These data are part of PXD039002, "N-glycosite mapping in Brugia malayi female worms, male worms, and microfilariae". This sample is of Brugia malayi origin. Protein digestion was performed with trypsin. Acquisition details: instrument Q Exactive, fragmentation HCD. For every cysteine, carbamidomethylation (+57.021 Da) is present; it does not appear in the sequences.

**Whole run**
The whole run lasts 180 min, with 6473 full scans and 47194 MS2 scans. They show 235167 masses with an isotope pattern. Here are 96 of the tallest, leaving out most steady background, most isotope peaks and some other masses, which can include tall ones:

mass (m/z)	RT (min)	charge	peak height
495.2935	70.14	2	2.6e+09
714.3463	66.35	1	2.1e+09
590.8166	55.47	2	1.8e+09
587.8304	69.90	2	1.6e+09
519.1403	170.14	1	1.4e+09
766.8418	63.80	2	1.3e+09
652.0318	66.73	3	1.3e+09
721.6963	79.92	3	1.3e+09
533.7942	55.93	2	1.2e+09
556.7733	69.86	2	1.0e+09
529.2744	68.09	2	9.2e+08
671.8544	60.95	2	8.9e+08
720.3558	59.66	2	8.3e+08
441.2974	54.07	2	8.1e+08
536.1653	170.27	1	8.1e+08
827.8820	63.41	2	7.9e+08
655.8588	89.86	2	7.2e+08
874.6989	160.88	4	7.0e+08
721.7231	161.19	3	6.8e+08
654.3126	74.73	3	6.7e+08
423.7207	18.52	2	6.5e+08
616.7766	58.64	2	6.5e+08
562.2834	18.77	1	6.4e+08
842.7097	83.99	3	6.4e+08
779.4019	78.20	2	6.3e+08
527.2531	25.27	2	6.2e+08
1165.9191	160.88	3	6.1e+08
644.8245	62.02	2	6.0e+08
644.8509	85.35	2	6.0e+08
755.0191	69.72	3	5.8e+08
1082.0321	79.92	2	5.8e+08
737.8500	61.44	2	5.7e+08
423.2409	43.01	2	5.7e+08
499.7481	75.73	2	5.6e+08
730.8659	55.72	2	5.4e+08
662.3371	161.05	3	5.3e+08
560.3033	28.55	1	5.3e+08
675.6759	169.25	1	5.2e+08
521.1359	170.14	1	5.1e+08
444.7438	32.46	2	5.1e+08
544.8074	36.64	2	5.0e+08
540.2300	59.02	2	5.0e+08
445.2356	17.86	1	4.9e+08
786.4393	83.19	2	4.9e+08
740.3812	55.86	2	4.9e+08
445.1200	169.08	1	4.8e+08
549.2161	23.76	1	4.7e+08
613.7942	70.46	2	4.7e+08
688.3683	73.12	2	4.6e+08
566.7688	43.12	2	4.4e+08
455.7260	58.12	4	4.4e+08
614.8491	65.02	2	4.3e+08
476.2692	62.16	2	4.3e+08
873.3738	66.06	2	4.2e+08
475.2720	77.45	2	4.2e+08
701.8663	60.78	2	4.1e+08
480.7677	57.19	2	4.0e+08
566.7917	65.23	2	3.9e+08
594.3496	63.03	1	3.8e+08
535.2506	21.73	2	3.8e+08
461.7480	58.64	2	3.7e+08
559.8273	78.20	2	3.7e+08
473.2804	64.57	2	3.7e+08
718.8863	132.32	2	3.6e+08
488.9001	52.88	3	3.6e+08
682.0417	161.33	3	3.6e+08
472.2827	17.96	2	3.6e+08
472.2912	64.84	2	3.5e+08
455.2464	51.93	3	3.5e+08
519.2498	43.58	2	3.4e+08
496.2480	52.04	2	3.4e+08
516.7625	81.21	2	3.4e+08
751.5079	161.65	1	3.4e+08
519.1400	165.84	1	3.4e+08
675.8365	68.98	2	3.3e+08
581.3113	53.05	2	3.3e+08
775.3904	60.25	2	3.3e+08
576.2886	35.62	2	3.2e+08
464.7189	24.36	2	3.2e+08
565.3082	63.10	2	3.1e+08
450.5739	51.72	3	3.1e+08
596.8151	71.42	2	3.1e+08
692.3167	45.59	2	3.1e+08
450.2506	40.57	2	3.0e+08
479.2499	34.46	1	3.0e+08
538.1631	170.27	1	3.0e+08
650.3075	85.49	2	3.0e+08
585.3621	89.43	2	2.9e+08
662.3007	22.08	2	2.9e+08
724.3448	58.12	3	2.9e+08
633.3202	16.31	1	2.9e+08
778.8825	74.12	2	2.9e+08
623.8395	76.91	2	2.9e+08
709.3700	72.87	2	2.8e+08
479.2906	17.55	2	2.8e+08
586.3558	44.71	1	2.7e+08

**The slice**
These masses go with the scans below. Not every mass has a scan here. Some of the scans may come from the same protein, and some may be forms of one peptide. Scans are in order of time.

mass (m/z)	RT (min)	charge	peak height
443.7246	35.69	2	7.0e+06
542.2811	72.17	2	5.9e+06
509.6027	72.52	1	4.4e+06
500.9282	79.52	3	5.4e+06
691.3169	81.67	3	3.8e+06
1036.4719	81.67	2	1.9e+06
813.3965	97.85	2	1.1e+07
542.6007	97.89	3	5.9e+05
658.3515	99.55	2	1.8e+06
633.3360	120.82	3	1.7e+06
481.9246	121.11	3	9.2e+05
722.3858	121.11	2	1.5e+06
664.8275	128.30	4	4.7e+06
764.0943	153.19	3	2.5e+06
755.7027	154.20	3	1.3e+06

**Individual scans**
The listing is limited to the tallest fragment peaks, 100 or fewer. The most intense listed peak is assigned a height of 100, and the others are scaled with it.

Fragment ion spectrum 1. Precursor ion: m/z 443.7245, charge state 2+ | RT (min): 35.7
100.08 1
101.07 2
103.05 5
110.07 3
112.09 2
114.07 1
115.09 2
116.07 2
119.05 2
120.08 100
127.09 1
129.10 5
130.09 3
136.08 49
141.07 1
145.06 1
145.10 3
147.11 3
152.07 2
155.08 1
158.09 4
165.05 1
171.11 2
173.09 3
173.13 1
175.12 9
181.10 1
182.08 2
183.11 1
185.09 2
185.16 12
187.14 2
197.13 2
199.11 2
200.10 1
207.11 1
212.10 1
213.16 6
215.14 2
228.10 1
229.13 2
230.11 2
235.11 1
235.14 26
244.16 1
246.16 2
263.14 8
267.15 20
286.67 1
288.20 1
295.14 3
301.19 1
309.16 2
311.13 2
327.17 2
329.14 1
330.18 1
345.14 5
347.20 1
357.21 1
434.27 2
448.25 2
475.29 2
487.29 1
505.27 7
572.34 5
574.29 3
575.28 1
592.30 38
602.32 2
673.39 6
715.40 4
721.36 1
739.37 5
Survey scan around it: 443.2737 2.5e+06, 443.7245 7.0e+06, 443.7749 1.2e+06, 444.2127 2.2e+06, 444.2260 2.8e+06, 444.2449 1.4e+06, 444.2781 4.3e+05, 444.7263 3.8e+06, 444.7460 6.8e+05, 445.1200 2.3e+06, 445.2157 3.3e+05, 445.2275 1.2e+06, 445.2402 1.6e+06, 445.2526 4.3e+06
What each peak is:
y1 +R: 175.12
y2 +A: 246.16
y3 +T: 347.20
y4 +T: 448.25
y5 +G: 505.27
y6 +S: 592.30
y7 +F: 739.37
b2 +FF: 295.14
y1-NH3: 158.09
y2-NH3: 229.13
y3-NH3: 330.18
y6-H2O: 574.29
y6-NH3: 575.28
y7-H2O: 721.36
a2: 267.15
internal SG: 145.06
internal TA-CO: 145.10
internal TA-H2O: 155.08
internal TA: 173.09
internal FS-CO: 207.11
internal FS: 235.11
imm. R-NH3: 112.09
imm. F: 120.08
Top hit: FFSGTTAR
Posterior probability: 0.99
Source protein: Bm2419 (Bm9475, A0A4E9EZ45)

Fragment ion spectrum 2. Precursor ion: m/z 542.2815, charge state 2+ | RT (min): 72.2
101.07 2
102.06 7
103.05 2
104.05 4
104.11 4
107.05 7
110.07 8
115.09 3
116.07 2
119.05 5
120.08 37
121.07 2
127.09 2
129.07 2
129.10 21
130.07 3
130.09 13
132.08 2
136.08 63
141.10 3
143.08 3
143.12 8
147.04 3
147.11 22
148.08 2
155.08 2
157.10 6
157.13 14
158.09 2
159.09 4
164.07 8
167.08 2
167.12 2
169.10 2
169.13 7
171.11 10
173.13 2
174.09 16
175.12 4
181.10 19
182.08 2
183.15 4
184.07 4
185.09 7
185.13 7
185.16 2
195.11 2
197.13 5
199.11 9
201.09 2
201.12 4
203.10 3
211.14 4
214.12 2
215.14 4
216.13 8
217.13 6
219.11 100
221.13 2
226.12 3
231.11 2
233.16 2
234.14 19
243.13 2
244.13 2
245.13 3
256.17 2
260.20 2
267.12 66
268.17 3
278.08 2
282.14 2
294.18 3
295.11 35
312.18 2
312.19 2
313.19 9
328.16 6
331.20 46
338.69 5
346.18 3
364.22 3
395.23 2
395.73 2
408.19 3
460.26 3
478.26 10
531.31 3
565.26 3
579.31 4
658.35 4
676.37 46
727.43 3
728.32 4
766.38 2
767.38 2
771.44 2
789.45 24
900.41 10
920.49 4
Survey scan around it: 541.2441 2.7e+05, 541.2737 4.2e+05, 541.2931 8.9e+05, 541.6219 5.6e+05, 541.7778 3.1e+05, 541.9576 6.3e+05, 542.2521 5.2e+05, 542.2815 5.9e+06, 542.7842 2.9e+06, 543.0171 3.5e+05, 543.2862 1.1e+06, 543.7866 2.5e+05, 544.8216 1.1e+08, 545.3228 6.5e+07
What each peak is:
y1 +K: 147.11
y2 +S: 234.14
y3 +P: 331.20
y4 +F: 478.26
y5 +T: 579.31
y6 +P: 676.37
y6 2+: 338.69
y7 +L: 789.45
y7 2+: 395.23
y8 +M: 920.49
b2 +YM: 295.11
b3 +L: 408.19
y1-H2O: 129.10
y1-NH3: 130.09
y2-H2O: 216.13
y3-H2O: 313.19
y4-H2O: 460.26
y6-H2O: 658.35
y7-H2O: 771.44
a2: 267.12
internal PS-CO: 157.10
internal PS-H2O: 167.08
internal PT-CO: 171.11
internal PT-H2O: 181.10
internal LP-CO: 183.15
internal PS: 185.09
internal PT: 199.11
internal LP: 211.14
internal FP-CO: 217.13
internal FP: 245.13
internal LPT-H2O: 294.18
internal LPT: 312.19
internal PTF-H2O: 328.16
internal PTF: 346.18
imm. M: 104.05
imm. F: 120.08
imm. Y: 136.08
Top hit: YMLPTFPSK
Posterior probability: 0.99
Source protein: Bm2419 (Bm9475, A0A4E9EZ45)

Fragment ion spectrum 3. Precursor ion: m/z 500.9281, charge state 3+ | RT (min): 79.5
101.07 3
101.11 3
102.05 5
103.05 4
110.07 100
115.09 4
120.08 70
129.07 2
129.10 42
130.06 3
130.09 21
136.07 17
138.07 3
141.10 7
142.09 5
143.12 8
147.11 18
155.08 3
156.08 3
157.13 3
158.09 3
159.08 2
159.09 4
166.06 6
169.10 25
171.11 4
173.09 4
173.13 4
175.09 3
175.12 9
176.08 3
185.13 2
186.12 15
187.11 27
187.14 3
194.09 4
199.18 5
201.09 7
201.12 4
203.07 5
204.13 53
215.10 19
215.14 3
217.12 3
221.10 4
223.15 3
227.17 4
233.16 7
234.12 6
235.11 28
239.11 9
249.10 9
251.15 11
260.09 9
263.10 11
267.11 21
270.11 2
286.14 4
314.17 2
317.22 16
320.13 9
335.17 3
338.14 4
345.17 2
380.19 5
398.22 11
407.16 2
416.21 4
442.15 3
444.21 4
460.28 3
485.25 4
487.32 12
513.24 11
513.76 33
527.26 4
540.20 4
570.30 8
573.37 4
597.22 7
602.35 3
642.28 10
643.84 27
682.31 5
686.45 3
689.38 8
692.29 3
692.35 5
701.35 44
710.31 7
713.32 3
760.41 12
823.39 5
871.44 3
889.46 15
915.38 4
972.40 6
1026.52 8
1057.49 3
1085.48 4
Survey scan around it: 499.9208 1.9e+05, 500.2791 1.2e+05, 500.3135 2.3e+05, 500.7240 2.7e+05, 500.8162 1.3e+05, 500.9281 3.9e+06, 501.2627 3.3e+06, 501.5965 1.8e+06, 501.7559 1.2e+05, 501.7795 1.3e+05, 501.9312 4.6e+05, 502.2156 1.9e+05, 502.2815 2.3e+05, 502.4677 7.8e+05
What each peak is:
y1 +K: 147.11
y2 +G: 204.13
y3 +I: 317.22
y5 +GL: 487.32
y6 +D: 602.35
y7 +S: 689.38
y8 +A: 760.41
y9 +E: 889.46
y10 +H: 1026.52
y10 2+: 513.76
y11 2+ +I: 570.30
y12 2+ +F: 643.84
y13 2+ +D: 701.35
b2 +VD: 215.10
y1-H2O: 129.10
y1-NH3: 130.09
y2-H2O: 186.12
y9-H2O: 871.44
y13-H2O 2+: 692.35
a2: 187.11
internal GL-CO: 143.12
internal AS: 159.08
internal GL: 171.11
internal EA-CO: 173.09
internal LI-CO: 199.18
internal EA: 201.09
internal SD: 203.07
internal IH-CO: 223.15
internal LI: 227.17
internal DF-CO: 235.11
internal HE-CO: 239.11
internal HE-H2O: 249.10
internal IH: 251.15
internal SDG: 260.09
internal DF: 263.10
internal HE: 267.11
internal DGL: 286.14
internal HEA-H2O: 320.13
internal HEA: 338.14
internal FIH: 398.22
internal DFIH: 513.24
internal FIHE: 527.26
imm. K: 101.11
imm. E: 102.05
imm. H: 110.07
imm. F: 120.08
Top hit: VDFIHEASDGLIGK
Posterior probability: 0.99
Source protein: U4/U6 small nuclear ribonucleoprotein Prp31 (bma-prp-31, A0A0K0IZP0)

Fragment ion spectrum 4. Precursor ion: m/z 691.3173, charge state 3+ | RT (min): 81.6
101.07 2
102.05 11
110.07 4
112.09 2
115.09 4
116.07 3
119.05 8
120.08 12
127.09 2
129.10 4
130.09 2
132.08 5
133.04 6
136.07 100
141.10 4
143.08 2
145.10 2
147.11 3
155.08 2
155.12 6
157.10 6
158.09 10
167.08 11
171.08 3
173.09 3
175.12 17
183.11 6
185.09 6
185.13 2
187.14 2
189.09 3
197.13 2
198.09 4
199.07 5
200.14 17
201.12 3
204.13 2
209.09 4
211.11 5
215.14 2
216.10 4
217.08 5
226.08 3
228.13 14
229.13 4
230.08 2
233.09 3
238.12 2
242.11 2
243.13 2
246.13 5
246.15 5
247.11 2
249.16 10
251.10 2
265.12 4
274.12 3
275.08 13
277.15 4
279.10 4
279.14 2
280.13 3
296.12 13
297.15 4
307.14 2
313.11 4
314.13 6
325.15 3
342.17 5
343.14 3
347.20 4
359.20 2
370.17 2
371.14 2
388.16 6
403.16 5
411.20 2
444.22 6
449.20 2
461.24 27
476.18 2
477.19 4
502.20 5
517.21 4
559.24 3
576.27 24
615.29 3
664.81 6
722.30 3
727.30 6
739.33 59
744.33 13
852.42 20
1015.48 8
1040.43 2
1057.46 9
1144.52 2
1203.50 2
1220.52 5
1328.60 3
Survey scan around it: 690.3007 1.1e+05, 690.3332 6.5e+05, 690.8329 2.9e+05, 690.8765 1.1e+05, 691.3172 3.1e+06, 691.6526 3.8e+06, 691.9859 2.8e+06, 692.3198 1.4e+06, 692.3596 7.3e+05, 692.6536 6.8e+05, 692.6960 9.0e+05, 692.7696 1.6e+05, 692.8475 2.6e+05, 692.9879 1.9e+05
What each peak is:
y1 +R: 175.12
y2 +A: 246.15
y3 +T: 347.20
y4 +N: 461.24
y5 +D: 576.27
y6 +Y: 739.33
y6 2+: 370.17
y7 +L: 852.42
y8 +Y: 1015.48
y9 +E: 1144.52
y11 +PS: 1328.60
y11 2+: 664.81
b2 +NL: 228.13
b3 +N: 342.17
b4 +C: 502.20
b5 +L: 615.29
b6 +E: 744.33
b9 +PSE: 1057.46
b10 +Y: 1220.52
y1-NH3: 158.09
y2-NH3: 229.13
y4-NH3: 444.22
y5-NH3: 559.24
y5-NH3 2+: 280.13
y6-NH3: 722.30
b2-NH3: 211.11
b3-NH3: 325.15
b6-NH3: 727.30
b9-NH3: 1040.43
b10-NH3: 1203.50
a2: 200.14
internal TA-CO: 145.10
internal TA-H2O: 155.08
internal PS-CO: 157.10
internal PS-H2O: 167.08
internal TA: 173.09
internal PS: 185.09
internal SE-CO: 189.09
internal NT-H2O: 198.09
internal SE-H2O: 199.07
internal LE-CO: 215.14
internal NT: 216.10
internal SE: 217.08
internal DN: 230.08
internal LE: 243.13
internal CL-CO: 246.13
internal YL-CO: 249.16
internal YD-CO: 251.10
internal CL: 274.12
internal NC: 275.08
internal YL: 277.15
internal YD: 279.10
internal EPS-H2O: 296.12
internal EPS: 314.13
internal LNC: 388.16
internal CLE: 403.16
internal PSEY: 477.19
internal NCLE: 517.21
imm. E: 102.05
imm. R-NH3: 112.09
imm. C(cam): 133.04
imm. Y: 136.07
Top hit: NLNCLEPSEYLYDNTAR
Posterior probability: 0.99
Source protein: Bm2419 (Bm9475, A0A4E9EZ45)

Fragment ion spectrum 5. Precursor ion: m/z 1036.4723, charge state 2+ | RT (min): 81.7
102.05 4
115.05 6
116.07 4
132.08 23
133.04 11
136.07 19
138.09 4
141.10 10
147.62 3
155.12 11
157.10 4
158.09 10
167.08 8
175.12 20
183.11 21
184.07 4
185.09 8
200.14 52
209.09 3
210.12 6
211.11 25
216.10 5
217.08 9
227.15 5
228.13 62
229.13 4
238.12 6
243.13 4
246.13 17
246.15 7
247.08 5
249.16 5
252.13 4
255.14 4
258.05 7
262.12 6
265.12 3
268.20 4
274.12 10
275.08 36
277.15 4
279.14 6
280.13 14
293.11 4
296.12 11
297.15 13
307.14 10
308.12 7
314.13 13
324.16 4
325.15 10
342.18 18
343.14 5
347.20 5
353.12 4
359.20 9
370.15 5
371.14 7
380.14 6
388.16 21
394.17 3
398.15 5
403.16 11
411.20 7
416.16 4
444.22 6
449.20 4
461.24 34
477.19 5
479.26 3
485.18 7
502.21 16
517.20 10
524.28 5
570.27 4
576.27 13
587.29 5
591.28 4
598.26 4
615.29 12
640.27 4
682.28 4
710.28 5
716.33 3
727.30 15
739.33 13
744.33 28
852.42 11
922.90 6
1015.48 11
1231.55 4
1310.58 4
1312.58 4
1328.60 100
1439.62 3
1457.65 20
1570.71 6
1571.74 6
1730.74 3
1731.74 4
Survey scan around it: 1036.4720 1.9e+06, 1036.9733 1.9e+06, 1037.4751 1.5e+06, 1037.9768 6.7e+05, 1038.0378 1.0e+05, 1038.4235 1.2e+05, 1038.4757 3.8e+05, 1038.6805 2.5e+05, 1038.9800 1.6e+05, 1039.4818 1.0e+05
The same neutral mass as scan 4, in a different charge state and at about the same time. Shared peaks include scan 4's y2, y3, y4, y5, y6, y7, y8 and y11.
What each peak is:
y1 +R: 175.12
y2 +A: 246.15
y3 +T: 347.20
y4 +N: 461.24
y5 +D: 576.27
y6 +Y: 739.33
y7 +L: 852.42
y8 +Y: 1015.48
y10 +SE: 1231.55
y11 +P: 1328.60
y12 +E: 1457.65
y15 2+ +NCL: 922.90
b2 +NL: 228.13
b3 +N: 342.18
b4 +C: 502.21
b5 +L: 615.29
b6 +E: 744.33
y1-NH3: 158.09
y2-NH3: 229.13
y4-NH3: 444.22
y11-H2O: 1310.58
y12-H2O: 1439.62
b2-H2O: 210.12
b2-NH3: 211.11
b3-H2O: 324.16
b3-NH3: 325.15
b4-NH3: 485.18
b5-NH3: 598.26
b6-NH3: 727.30
a2: 200.14
a5: 587.29
a6: 716.33
internal PS-CO: 157.10
internal PS-H2O: 167.08
internal PS: 185.09
internal NT: 216.10
internal SE: 217.08
internal LE: 243.13
internal CL-CO: 246.13
internal NC-CO: 247.08
internal YL-CO: 249.16
internal EY-CO: 265.12
internal CL: 274.12
internal NC: 275.08
internal YL: 277.15
internal EY: 293.11
internal EPS-H2O: 296.12
internal EPS: 314.13
internal SEY: 380.14
internal LNC: 388.16
internal CLE: 403.16
internal PSEY: 477.19
internal NCLE: 517.20
imm. E: 102.05
imm. C(cam): 133.04
imm. Y: 136.07
Top hit: NLNCLEPSEYLYDNTAR
Posterior probability: 0.99
Source protein: Bm2419 (Bm9475, A0A4E9EZ45)

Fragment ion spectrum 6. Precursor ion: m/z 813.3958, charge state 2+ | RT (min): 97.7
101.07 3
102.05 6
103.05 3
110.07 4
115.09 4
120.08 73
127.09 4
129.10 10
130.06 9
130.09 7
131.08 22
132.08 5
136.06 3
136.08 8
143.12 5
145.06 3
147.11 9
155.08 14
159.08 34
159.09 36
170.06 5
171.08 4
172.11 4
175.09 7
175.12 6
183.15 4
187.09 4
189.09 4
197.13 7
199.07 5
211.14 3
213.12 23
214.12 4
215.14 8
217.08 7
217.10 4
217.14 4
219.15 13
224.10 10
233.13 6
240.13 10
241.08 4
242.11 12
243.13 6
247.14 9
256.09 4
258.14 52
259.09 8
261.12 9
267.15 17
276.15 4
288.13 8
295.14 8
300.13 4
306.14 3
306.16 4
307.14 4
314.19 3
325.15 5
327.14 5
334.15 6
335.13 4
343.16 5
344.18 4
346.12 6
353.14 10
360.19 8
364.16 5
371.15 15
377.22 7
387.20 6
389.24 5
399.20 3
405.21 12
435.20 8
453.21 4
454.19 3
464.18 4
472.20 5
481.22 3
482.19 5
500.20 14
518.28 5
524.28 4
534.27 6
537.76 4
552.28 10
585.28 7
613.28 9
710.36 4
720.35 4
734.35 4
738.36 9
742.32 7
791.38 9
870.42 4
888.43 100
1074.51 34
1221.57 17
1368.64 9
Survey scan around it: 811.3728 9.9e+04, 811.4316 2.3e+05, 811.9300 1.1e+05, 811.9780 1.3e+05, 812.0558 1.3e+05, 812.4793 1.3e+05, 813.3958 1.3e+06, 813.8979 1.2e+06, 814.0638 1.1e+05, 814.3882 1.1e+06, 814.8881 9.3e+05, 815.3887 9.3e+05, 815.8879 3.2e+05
What each peak is:
y1 +K: 147.11
y2 +E: 276.15
y3 +L: 389.24
y4 +E: 518.28
y6 +SE: 734.35
y7 +G: 791.38
y8 +P: 888.43
y9 +W: 1074.51
y9 2+: 537.76
y10 +F: 1221.57
y11 +F: 1368.64
b2 +SA: 159.08
b3 +V: 258.14
b4 +F: 405.21
b5 +F: 552.28
b6 +W: 738.36
y1-H2O: 129.10
y1-NH3: 130.09
y8-H2O: 870.42
b3-H2O: 240.13
b4-H2O: 387.20
b5-H2O: 534.27
b6-H2O: 720.35
a2: 131.08
a4: 377.22
a5: 524.28
a6: 710.36
internal PG-CO: 127.09
internal GS: 145.06
internal PG: 155.08
internal SE-CO: 189.09
internal SE-H2O: 199.07
internal EL-CO: 215.14
internal SE: 217.08
internal VF-CO: 219.15
internal PGS-H2O: 224.10
internal EE-H2O: 241.08
internal PGS: 242.11
internal EL: 243.13
internal VF: 247.14
internal EE: 259.09
internal FF-CO: 267.15
internal FF: 295.14
internal FW-CO: 306.16
internal FW: 334.15
internal SEE: 346.12
internal PGSE: 371.15
internal FFW: 481.22
internal PGSEE: 500.20
internal PGSEEL: 613.28
imm. E: 102.05
imm. F: 120.08
imm. W: 159.09
Top hit: SAVFFWPGSEELEK
Posterior probability: 0.99
Source protein: Bm2419 (Bm9475, A0A4E9EZ45)

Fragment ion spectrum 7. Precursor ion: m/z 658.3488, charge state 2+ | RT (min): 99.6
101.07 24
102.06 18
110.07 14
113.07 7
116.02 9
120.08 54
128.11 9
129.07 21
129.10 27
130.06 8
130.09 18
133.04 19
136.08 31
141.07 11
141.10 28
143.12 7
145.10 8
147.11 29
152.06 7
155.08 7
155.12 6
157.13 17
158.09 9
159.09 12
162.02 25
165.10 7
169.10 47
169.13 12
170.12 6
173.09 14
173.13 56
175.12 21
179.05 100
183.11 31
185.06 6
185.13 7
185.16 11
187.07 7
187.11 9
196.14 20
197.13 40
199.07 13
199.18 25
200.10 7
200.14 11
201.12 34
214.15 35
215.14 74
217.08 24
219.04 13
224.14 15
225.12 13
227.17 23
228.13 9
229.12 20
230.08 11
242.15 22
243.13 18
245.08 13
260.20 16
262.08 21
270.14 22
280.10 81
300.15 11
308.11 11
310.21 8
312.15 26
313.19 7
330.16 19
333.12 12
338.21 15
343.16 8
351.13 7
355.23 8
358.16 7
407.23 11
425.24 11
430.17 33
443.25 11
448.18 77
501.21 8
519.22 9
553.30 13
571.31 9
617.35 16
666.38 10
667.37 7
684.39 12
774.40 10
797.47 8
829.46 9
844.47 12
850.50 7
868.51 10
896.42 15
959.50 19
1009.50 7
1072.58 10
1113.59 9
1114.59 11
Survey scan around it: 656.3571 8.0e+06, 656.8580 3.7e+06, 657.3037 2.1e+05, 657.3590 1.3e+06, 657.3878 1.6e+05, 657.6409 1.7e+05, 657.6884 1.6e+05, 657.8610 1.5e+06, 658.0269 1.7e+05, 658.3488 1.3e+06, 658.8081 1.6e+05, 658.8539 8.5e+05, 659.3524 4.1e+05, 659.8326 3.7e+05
What each peak is:
y1 +C: 179.05
y2 +T: 280.10
y3 +A: 351.13
y4 +P: 448.18
y5 +A: 519.22
b2 +QI: 242.15
b3 +L: 355.23
b5 +SE: 571.31
b6 +I: 684.39
b7 +L: 797.47
b8 +A: 868.51
y2-H2O: 262.08
y3-H2O: 333.12
y4-H2O: 430.17
y5-H2O: 501.21
b2-H2O: 224.14
b2-NH3: 225.12
b3-NH3: 338.21
b4-NH3: 425.24
b5-H2O: 553.30
b6-H2O: 666.38
b6-NH3: 667.37
b8-H2O: 850.50
a1: 101.07
a2: 214.15
internal PAT: 270.14
internal LSE-H2O: 312.15
internal LSE: 330.16
internal ILSE: 443.25
imm. E: 102.06
imm. C(cam): 133.04
Top hit: QILSEILAPATC
Posterior probability: 0.99
Source protein: U4/U6 small nuclear ribonucleoprotein Prp31 (bma-prp-31, A0A0K0IZP0)

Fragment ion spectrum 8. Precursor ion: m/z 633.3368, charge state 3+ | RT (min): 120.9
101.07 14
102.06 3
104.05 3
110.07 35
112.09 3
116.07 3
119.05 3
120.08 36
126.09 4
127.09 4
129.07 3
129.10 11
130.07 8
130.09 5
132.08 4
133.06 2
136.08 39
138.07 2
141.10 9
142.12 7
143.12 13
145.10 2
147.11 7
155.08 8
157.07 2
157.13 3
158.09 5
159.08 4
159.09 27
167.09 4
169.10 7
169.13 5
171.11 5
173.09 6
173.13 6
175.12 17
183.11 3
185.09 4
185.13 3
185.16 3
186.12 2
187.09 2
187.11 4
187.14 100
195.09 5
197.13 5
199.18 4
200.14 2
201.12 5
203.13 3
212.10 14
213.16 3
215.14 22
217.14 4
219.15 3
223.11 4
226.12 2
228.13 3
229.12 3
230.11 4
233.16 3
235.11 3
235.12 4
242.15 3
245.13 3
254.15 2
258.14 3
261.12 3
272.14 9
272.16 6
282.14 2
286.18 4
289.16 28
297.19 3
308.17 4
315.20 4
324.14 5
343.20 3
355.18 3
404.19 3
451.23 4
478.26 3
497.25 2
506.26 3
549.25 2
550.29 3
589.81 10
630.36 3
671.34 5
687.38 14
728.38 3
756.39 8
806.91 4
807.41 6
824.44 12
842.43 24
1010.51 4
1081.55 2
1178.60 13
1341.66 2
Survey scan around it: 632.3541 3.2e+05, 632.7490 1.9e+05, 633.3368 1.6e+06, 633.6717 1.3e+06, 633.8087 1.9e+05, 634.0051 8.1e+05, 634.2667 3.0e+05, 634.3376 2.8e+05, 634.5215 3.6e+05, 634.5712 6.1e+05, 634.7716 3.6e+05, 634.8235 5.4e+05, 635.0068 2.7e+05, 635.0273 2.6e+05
What each peak is:
y1 +R: 175.12
y2 +N: 289.16
y3 +D: 404.19
y5 +II: 630.36
y6 +G: 687.38
y7 +H: 824.44
y8 +W: 1010.51
y9 +A: 1081.55
y10 +P: 1178.60
y10 2+: 589.81
y11 +Y: 1341.66
y11 2+: 671.34
y13 2+ +GL: 756.39
y14 2+ +T: 806.91
y15 2+ +A: 842.43
b2 +TI: 215.14
b3 +A: 286.18
y1-NH3: 158.09
y2-NH3: 272.14
y7-NH3: 807.41
y8-NH3 2+: 497.25
b2-H2O: 197.13
a2: 187.14
internal PA-CO: 141.10
internal GL-CO: 143.12
internal AT-CO: 145.10
internal AT-H2O: 155.08
internal IA-CO: 157.13
internal TG: 159.08
internal HG-CO: 167.09
internal PA: 169.10
internal GL: 171.11
internal AT: 173.09
internal IA: 185.13
internal HG: 195.09
internal ID-CO: 201.12
internal ATG-H2O: 212.10
internal ID: 229.12
internal ATG: 230.11
internal TGL-H2O: 254.15
internal YP: 261.12
internal TGL: 272.16
internal HGI: 308.17
internal WH: 324.14
internal IATG: 343.20
internal PAW: 355.18
internal PAWHG: 549.25
imm. H: 110.07
imm. R-NH3: 112.09
imm. Y: 136.08
imm. W: 159.09
Top hit: TIATGLYPAWHGIIDNR
Posterior probability: 0.99
Source protein: Bm2419 (Bm9475, A0A4E9EZ45)

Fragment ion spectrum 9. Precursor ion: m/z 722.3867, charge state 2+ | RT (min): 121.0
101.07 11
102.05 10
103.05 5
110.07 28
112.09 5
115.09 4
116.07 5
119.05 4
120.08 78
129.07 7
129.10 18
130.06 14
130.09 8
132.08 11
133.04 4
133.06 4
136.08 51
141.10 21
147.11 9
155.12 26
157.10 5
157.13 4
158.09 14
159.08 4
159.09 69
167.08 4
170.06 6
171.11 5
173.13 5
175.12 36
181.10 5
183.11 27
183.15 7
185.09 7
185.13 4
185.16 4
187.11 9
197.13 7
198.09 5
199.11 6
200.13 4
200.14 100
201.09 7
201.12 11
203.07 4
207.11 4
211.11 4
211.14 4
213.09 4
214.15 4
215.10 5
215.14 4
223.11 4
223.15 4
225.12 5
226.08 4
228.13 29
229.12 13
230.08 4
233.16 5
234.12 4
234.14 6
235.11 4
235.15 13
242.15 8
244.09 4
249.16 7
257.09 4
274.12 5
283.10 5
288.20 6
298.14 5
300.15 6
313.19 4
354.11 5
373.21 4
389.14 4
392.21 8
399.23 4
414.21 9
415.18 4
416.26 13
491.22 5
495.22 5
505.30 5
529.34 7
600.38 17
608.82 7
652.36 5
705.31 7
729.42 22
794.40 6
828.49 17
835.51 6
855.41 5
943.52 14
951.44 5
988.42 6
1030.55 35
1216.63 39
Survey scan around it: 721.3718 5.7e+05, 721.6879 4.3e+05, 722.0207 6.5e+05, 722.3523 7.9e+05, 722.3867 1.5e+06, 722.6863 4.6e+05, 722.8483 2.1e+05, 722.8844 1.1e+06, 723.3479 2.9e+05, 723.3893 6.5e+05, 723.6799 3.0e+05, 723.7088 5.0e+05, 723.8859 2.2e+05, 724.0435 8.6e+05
What each peak is:
y1 +R: 175.12
y2 +L: 288.20
y3 +Q: 416.26
y4 +I: 529.34
y5 +A: 600.38
y6 +E: 729.42
y7 +V: 828.49
y8 +D: 943.52
y9 +S: 1030.55
y10 +W: 1216.63
y10 2+: 608.82
b2 +NI: 228.13
b3 +W: 414.21
y1-NH3: 158.09
y3-NH3: 399.23
b2-NH3: 211.11
a2: 200.14
internal VEA: 300.15
internal AIQ: 313.19
internal WSD: 389.14
internal DVEA: 415.18
imm. Q: 101.07
imm. E: 102.05
imm. R-NH3: 112.09
imm. W: 159.09
Top hit: NIWSDVEAIQLR
Posterior probability: 0.99
Source protein: Bm2419 (Bm9475, A0A4E9EZ45)

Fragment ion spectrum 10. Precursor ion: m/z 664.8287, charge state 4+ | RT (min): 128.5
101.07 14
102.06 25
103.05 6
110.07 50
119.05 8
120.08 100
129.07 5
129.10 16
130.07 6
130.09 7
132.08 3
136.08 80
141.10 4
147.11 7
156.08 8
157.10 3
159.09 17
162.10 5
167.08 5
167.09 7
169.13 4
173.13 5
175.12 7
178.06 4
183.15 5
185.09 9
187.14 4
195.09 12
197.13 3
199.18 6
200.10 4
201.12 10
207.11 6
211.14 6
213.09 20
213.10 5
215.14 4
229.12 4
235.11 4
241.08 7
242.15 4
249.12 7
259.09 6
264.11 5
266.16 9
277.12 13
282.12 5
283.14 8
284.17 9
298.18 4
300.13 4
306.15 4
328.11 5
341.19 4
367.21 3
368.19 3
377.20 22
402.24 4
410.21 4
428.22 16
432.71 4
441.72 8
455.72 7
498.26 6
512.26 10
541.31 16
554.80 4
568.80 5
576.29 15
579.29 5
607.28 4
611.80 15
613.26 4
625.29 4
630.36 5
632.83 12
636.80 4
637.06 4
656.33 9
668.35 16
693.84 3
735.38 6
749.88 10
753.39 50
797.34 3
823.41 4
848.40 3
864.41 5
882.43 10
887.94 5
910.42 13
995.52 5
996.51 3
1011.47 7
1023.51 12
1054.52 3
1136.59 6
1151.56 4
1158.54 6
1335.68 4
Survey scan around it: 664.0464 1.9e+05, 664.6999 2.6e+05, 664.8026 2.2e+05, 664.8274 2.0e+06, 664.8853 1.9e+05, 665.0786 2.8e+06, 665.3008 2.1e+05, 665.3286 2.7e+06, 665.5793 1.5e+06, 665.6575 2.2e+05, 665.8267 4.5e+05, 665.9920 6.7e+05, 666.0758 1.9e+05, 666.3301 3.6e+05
What each peak is:
y1 +K: 147.11
y2 +H: 284.17
y3 +G: 341.19
y4 +S: 428.22
y5 +I: 541.31
y6 +D: 656.33
y7 +P: 753.39
y7 2+: 377.20
y8 +E: 882.43
y8 2+: 441.72
y9 +E: 1011.47
y10 +F: 1158.54
y22 3+: 848.40
b2 +LP: 211.14
b8: 910.42
b8 2+: 455.72
b9 +L: 1023.51
b9 2+: 512.26
b10 +I: 1136.59
b10 2+: 568.80
b11 2+ +Q: 632.83
b12 +A: 1335.68
b12 2+: 668.35
b13 2+ +Y: 749.88
b15 2+ +FE: 887.94
y1-H2O: 129.10
y1-NH3: 130.09
y2-H2O: 266.16
y4-H2O: 410.21
y7-H2O: 735.38
y7-H2O 2+: 368.19
y8-H2O: 864.41
y8-H2O 2+: 432.71
a2: 183.15
a3: 298.18
internal PS-CO: 157.10
internal PS-H2O: 167.08
internal GH-CO: 167.09
internal SL-CO: 173.13
internal PS: 185.09
internal GH: 195.09
internal QA: 200.10
internal SL: 201.12
internal AY-CO: 207.11
internal PD: 213.09
internal DI: 229.12
internal AY: 235.11
internal EE-H2O: 241.08
internal IQ: 242.15
internal FE-CO: 249.12
internal EE: 259.09
internal SGH-H2O: 264.11
internal FE: 277.12
internal SGH: 282.12
internal PDD: 328.11
internal PDISGH: 607.28
internal PDDER: 613.26
imm. Q: 101.07
imm. E: 102.06
imm. H: 110.07
imm. F: 120.08
imm. Y: 136.08
Top hit: LPDDERPSLIQAYFEEPDISGHK
Posterior probability: 0.99
Source protein: Bm2419 (Bm9475, A0A4E9EZ45)

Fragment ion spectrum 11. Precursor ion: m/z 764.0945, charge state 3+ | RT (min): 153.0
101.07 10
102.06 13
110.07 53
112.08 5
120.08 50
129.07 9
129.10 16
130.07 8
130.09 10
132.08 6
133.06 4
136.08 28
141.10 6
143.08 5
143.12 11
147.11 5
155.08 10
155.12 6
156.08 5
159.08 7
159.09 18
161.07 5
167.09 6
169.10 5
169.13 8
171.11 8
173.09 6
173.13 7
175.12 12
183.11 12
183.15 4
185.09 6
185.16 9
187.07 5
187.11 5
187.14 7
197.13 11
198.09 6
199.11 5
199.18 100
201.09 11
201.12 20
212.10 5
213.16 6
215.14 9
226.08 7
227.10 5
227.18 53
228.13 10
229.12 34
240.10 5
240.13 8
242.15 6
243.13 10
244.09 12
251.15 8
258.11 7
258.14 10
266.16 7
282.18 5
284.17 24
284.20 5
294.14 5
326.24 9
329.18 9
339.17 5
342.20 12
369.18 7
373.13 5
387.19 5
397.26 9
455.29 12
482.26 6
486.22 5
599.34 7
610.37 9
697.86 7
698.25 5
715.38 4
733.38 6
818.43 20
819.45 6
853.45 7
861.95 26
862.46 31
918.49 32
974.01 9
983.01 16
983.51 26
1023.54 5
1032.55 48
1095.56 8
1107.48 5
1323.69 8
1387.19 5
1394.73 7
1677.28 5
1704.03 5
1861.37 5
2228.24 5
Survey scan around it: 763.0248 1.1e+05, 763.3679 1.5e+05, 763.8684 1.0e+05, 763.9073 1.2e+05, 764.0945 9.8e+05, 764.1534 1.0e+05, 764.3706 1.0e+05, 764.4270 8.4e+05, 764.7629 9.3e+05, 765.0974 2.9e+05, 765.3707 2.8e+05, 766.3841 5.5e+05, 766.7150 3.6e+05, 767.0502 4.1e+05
What each peak is:
y1 +K: 147.11
y2 +H: 284.17
y3 +I: 397.26
y5 +NV: 610.37
y9: 1095.56
y11 +EV: 1323.69
y12 +A: 1394.73
y12 2+: 697.86
y13 2+ +A: 733.38
y15 2+ +GL: 818.43
y16 2+ +S: 861.95
y17 2+ +L: 918.49
y18 2+ +E: 983.01
y19 2+ +V: 1032.55
b2 +LI: 227.18
b3 +V: 326.24
b4 +E: 455.29
y1-H2O: 129.10
y1-NH3: 130.09
y2-H2O: 266.16
y8-NH3 2+: 482.26
y16-NH3 2+: 853.45
y18-H2O 2+: 974.01
y19-H2O 2+: 1023.54
a2: 199.18
internal AA: 143.08
internal GL-CO: 143.12
internal GL: 171.11
internal AE-CO: 173.09
internal LS-CO: 173.13
internal LS-H2O: 183.11
internal IV-CO: 185.16
internal AE: 201.09
internal LS: 201.12
internal IV: 213.16
internal EL-CO: 215.14
internal LN: 228.13
internal VE: 229.12
internal QE-H2O: 240.10
internal LSG-H2O: 240.13
internal GLA: 242.15
internal EL: 243.13
internal DQ: 244.09
internal IH: 251.15
internal QE: 258.11
internal LSG: 258.14
internal SGLA: 329.18
internal IVE: 342.20
internal DQE: 373.13
internal ELSG: 387.19
internal DQEL: 486.22
imm. Q: 101.07
imm. E: 102.06
imm. H: 110.07
y16 2+ iso1: 862.46
y18 2+ iso1: 983.51
Top hit: LIVELSGLAAEVDQELNVIHK
Posterior probability: 0.99
Source protein: U4/U6 small nuclear ribonucleoprotein Prp31 (bma-prp-31, A0A0K0IZP0)

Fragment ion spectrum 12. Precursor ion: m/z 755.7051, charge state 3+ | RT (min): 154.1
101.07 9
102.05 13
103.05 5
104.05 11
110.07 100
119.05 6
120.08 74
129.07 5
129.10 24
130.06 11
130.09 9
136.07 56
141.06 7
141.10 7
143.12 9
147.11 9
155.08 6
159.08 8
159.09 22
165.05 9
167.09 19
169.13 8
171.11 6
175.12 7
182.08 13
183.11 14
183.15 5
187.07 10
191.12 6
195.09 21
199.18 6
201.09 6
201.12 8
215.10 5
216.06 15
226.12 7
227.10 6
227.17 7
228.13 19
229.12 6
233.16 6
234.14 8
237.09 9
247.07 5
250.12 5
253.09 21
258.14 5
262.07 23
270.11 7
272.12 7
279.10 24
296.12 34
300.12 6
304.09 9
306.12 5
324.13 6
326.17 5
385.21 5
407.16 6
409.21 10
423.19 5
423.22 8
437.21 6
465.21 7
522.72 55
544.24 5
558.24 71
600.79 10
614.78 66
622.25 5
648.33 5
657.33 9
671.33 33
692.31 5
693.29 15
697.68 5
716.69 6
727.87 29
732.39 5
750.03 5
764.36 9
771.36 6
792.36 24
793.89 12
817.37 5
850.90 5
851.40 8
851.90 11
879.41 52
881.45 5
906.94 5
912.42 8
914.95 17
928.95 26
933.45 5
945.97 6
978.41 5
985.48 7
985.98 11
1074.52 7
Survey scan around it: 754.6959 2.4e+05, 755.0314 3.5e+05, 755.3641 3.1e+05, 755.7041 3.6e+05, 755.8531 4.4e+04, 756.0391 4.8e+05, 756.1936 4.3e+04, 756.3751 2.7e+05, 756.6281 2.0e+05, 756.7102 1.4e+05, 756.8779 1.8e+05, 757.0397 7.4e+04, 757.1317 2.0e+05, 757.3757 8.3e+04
What each peak is:
y1 +Y: 182.08
y2 +N: 296.12
y3 +I: 409.21
b2 +HG: 195.09
b4 +PD: 407.16
b6 +SQ: 622.25
b7 +A: 693.29
b8 +V: 792.36
b9 2+ +H: 465.21
b10 2+ +D: 522.72
b11 2+ +A: 558.24
b12 2+ +L: 614.78
b13 2+ +I: 671.33
b14 2+ +L: 727.87
b16 2+ +MD: 850.90
b17 2+ +G: 879.41
b18 2+ +V: 928.95
b19 2+ +I: 985.48
y2-NH3: 279.10
a2: 167.09
a8: 764.36
prec-NH3 3+: 750.03
internal AV-CO: 143.12
internal GP: 155.08
internal DA-CO: 159.08
internal AV: 171.11
internal DA: 187.07
internal LI-CO: 199.18
internal LI: 227.17
internal IN: 228.13
internal MD: 247.07
internal HD: 253.09
internal GPD: 270.11
internal DGV: 272.12
internal PDS: 300.12
internal MDG: 304.09
internal HDA: 324.13
internal DGVI: 385.21
internal AVHD: 423.19
internal HDAL: 437.21
imm. Q: 101.07
imm. M: 104.05
imm. H: 110.07
imm. Y: 136.07
b16 2+ iso1: 851.40
b16 2+ iso2: 851.90
b19 2+ iso1: 985.98
Top hit: HGPDSQAVHDALILMDGVINY
Posterior probability: 0.99
Source protein: Bm2419 (Bm9475, A0A4E9EZ45)

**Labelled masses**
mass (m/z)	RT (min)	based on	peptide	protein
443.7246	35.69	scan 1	FFSGTTAR	Bm2419 (A0A4E9EZ45)
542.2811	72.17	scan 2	YMLPTFPSK	Bm2419 (A0A4E9EZ45)
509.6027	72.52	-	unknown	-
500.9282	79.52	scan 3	VDFIHEASDGLIGK	bma-prp-31
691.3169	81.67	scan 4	NLNCLEPSEYLYDNTAR	Bm2419 (A0A4E9EZ45)
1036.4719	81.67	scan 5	NLNCLEPSEYLYDNTAR	Bm2419 (A0A4E9EZ45)
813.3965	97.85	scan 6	SAVFFWPGSEELEK	Bm2419 (A0A4E9EZ45)
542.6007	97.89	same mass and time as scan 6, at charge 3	SAVFFWPGSEELEK	Bm2419 (A0A4E9EZ45)
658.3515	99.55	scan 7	QILSEILAPATC	bma-prp-31
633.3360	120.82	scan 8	TIATGLYPAWHGIIDNR	Bm2419 (A0A4E9EZ45)
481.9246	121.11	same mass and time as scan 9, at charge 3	NIWSDVEAIQLR	Bm2419 (A0A4E9EZ45)
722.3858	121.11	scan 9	NIWSDVEAIQLR	Bm2419 (A0A4E9EZ45)
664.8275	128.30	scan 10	LPDDERPSLIQAYFEEPDISGHK	Bm2419 (A0A4E9EZ45)
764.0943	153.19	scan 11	LIVELSGLAAEVDQELNVIHK	bma-prp-31
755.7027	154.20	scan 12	HGPDSQAVHDALILMDGVINY	Bm2419 (A0A4E9EZ45)

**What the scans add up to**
- Scans 1, 2, 4, 5, 6, 8, 9, 10 and 12: 8 peptides of Bm2419 (Bm9475, A0A4E9EZ45). These scans cover residues 126-134, 141-157, 193-206, 233-276, 323-330, 704-720 and 737-748 of its 754 residues.
- Scans 3, 7 and 11: 3 peptides of U4/U6 small nuclear ribonucleoprotein Prp31 (bma-prp-31, A0A0K0IZP0). These scans cover residues 87-107, 149-160 and 301-314 of its 493 residues.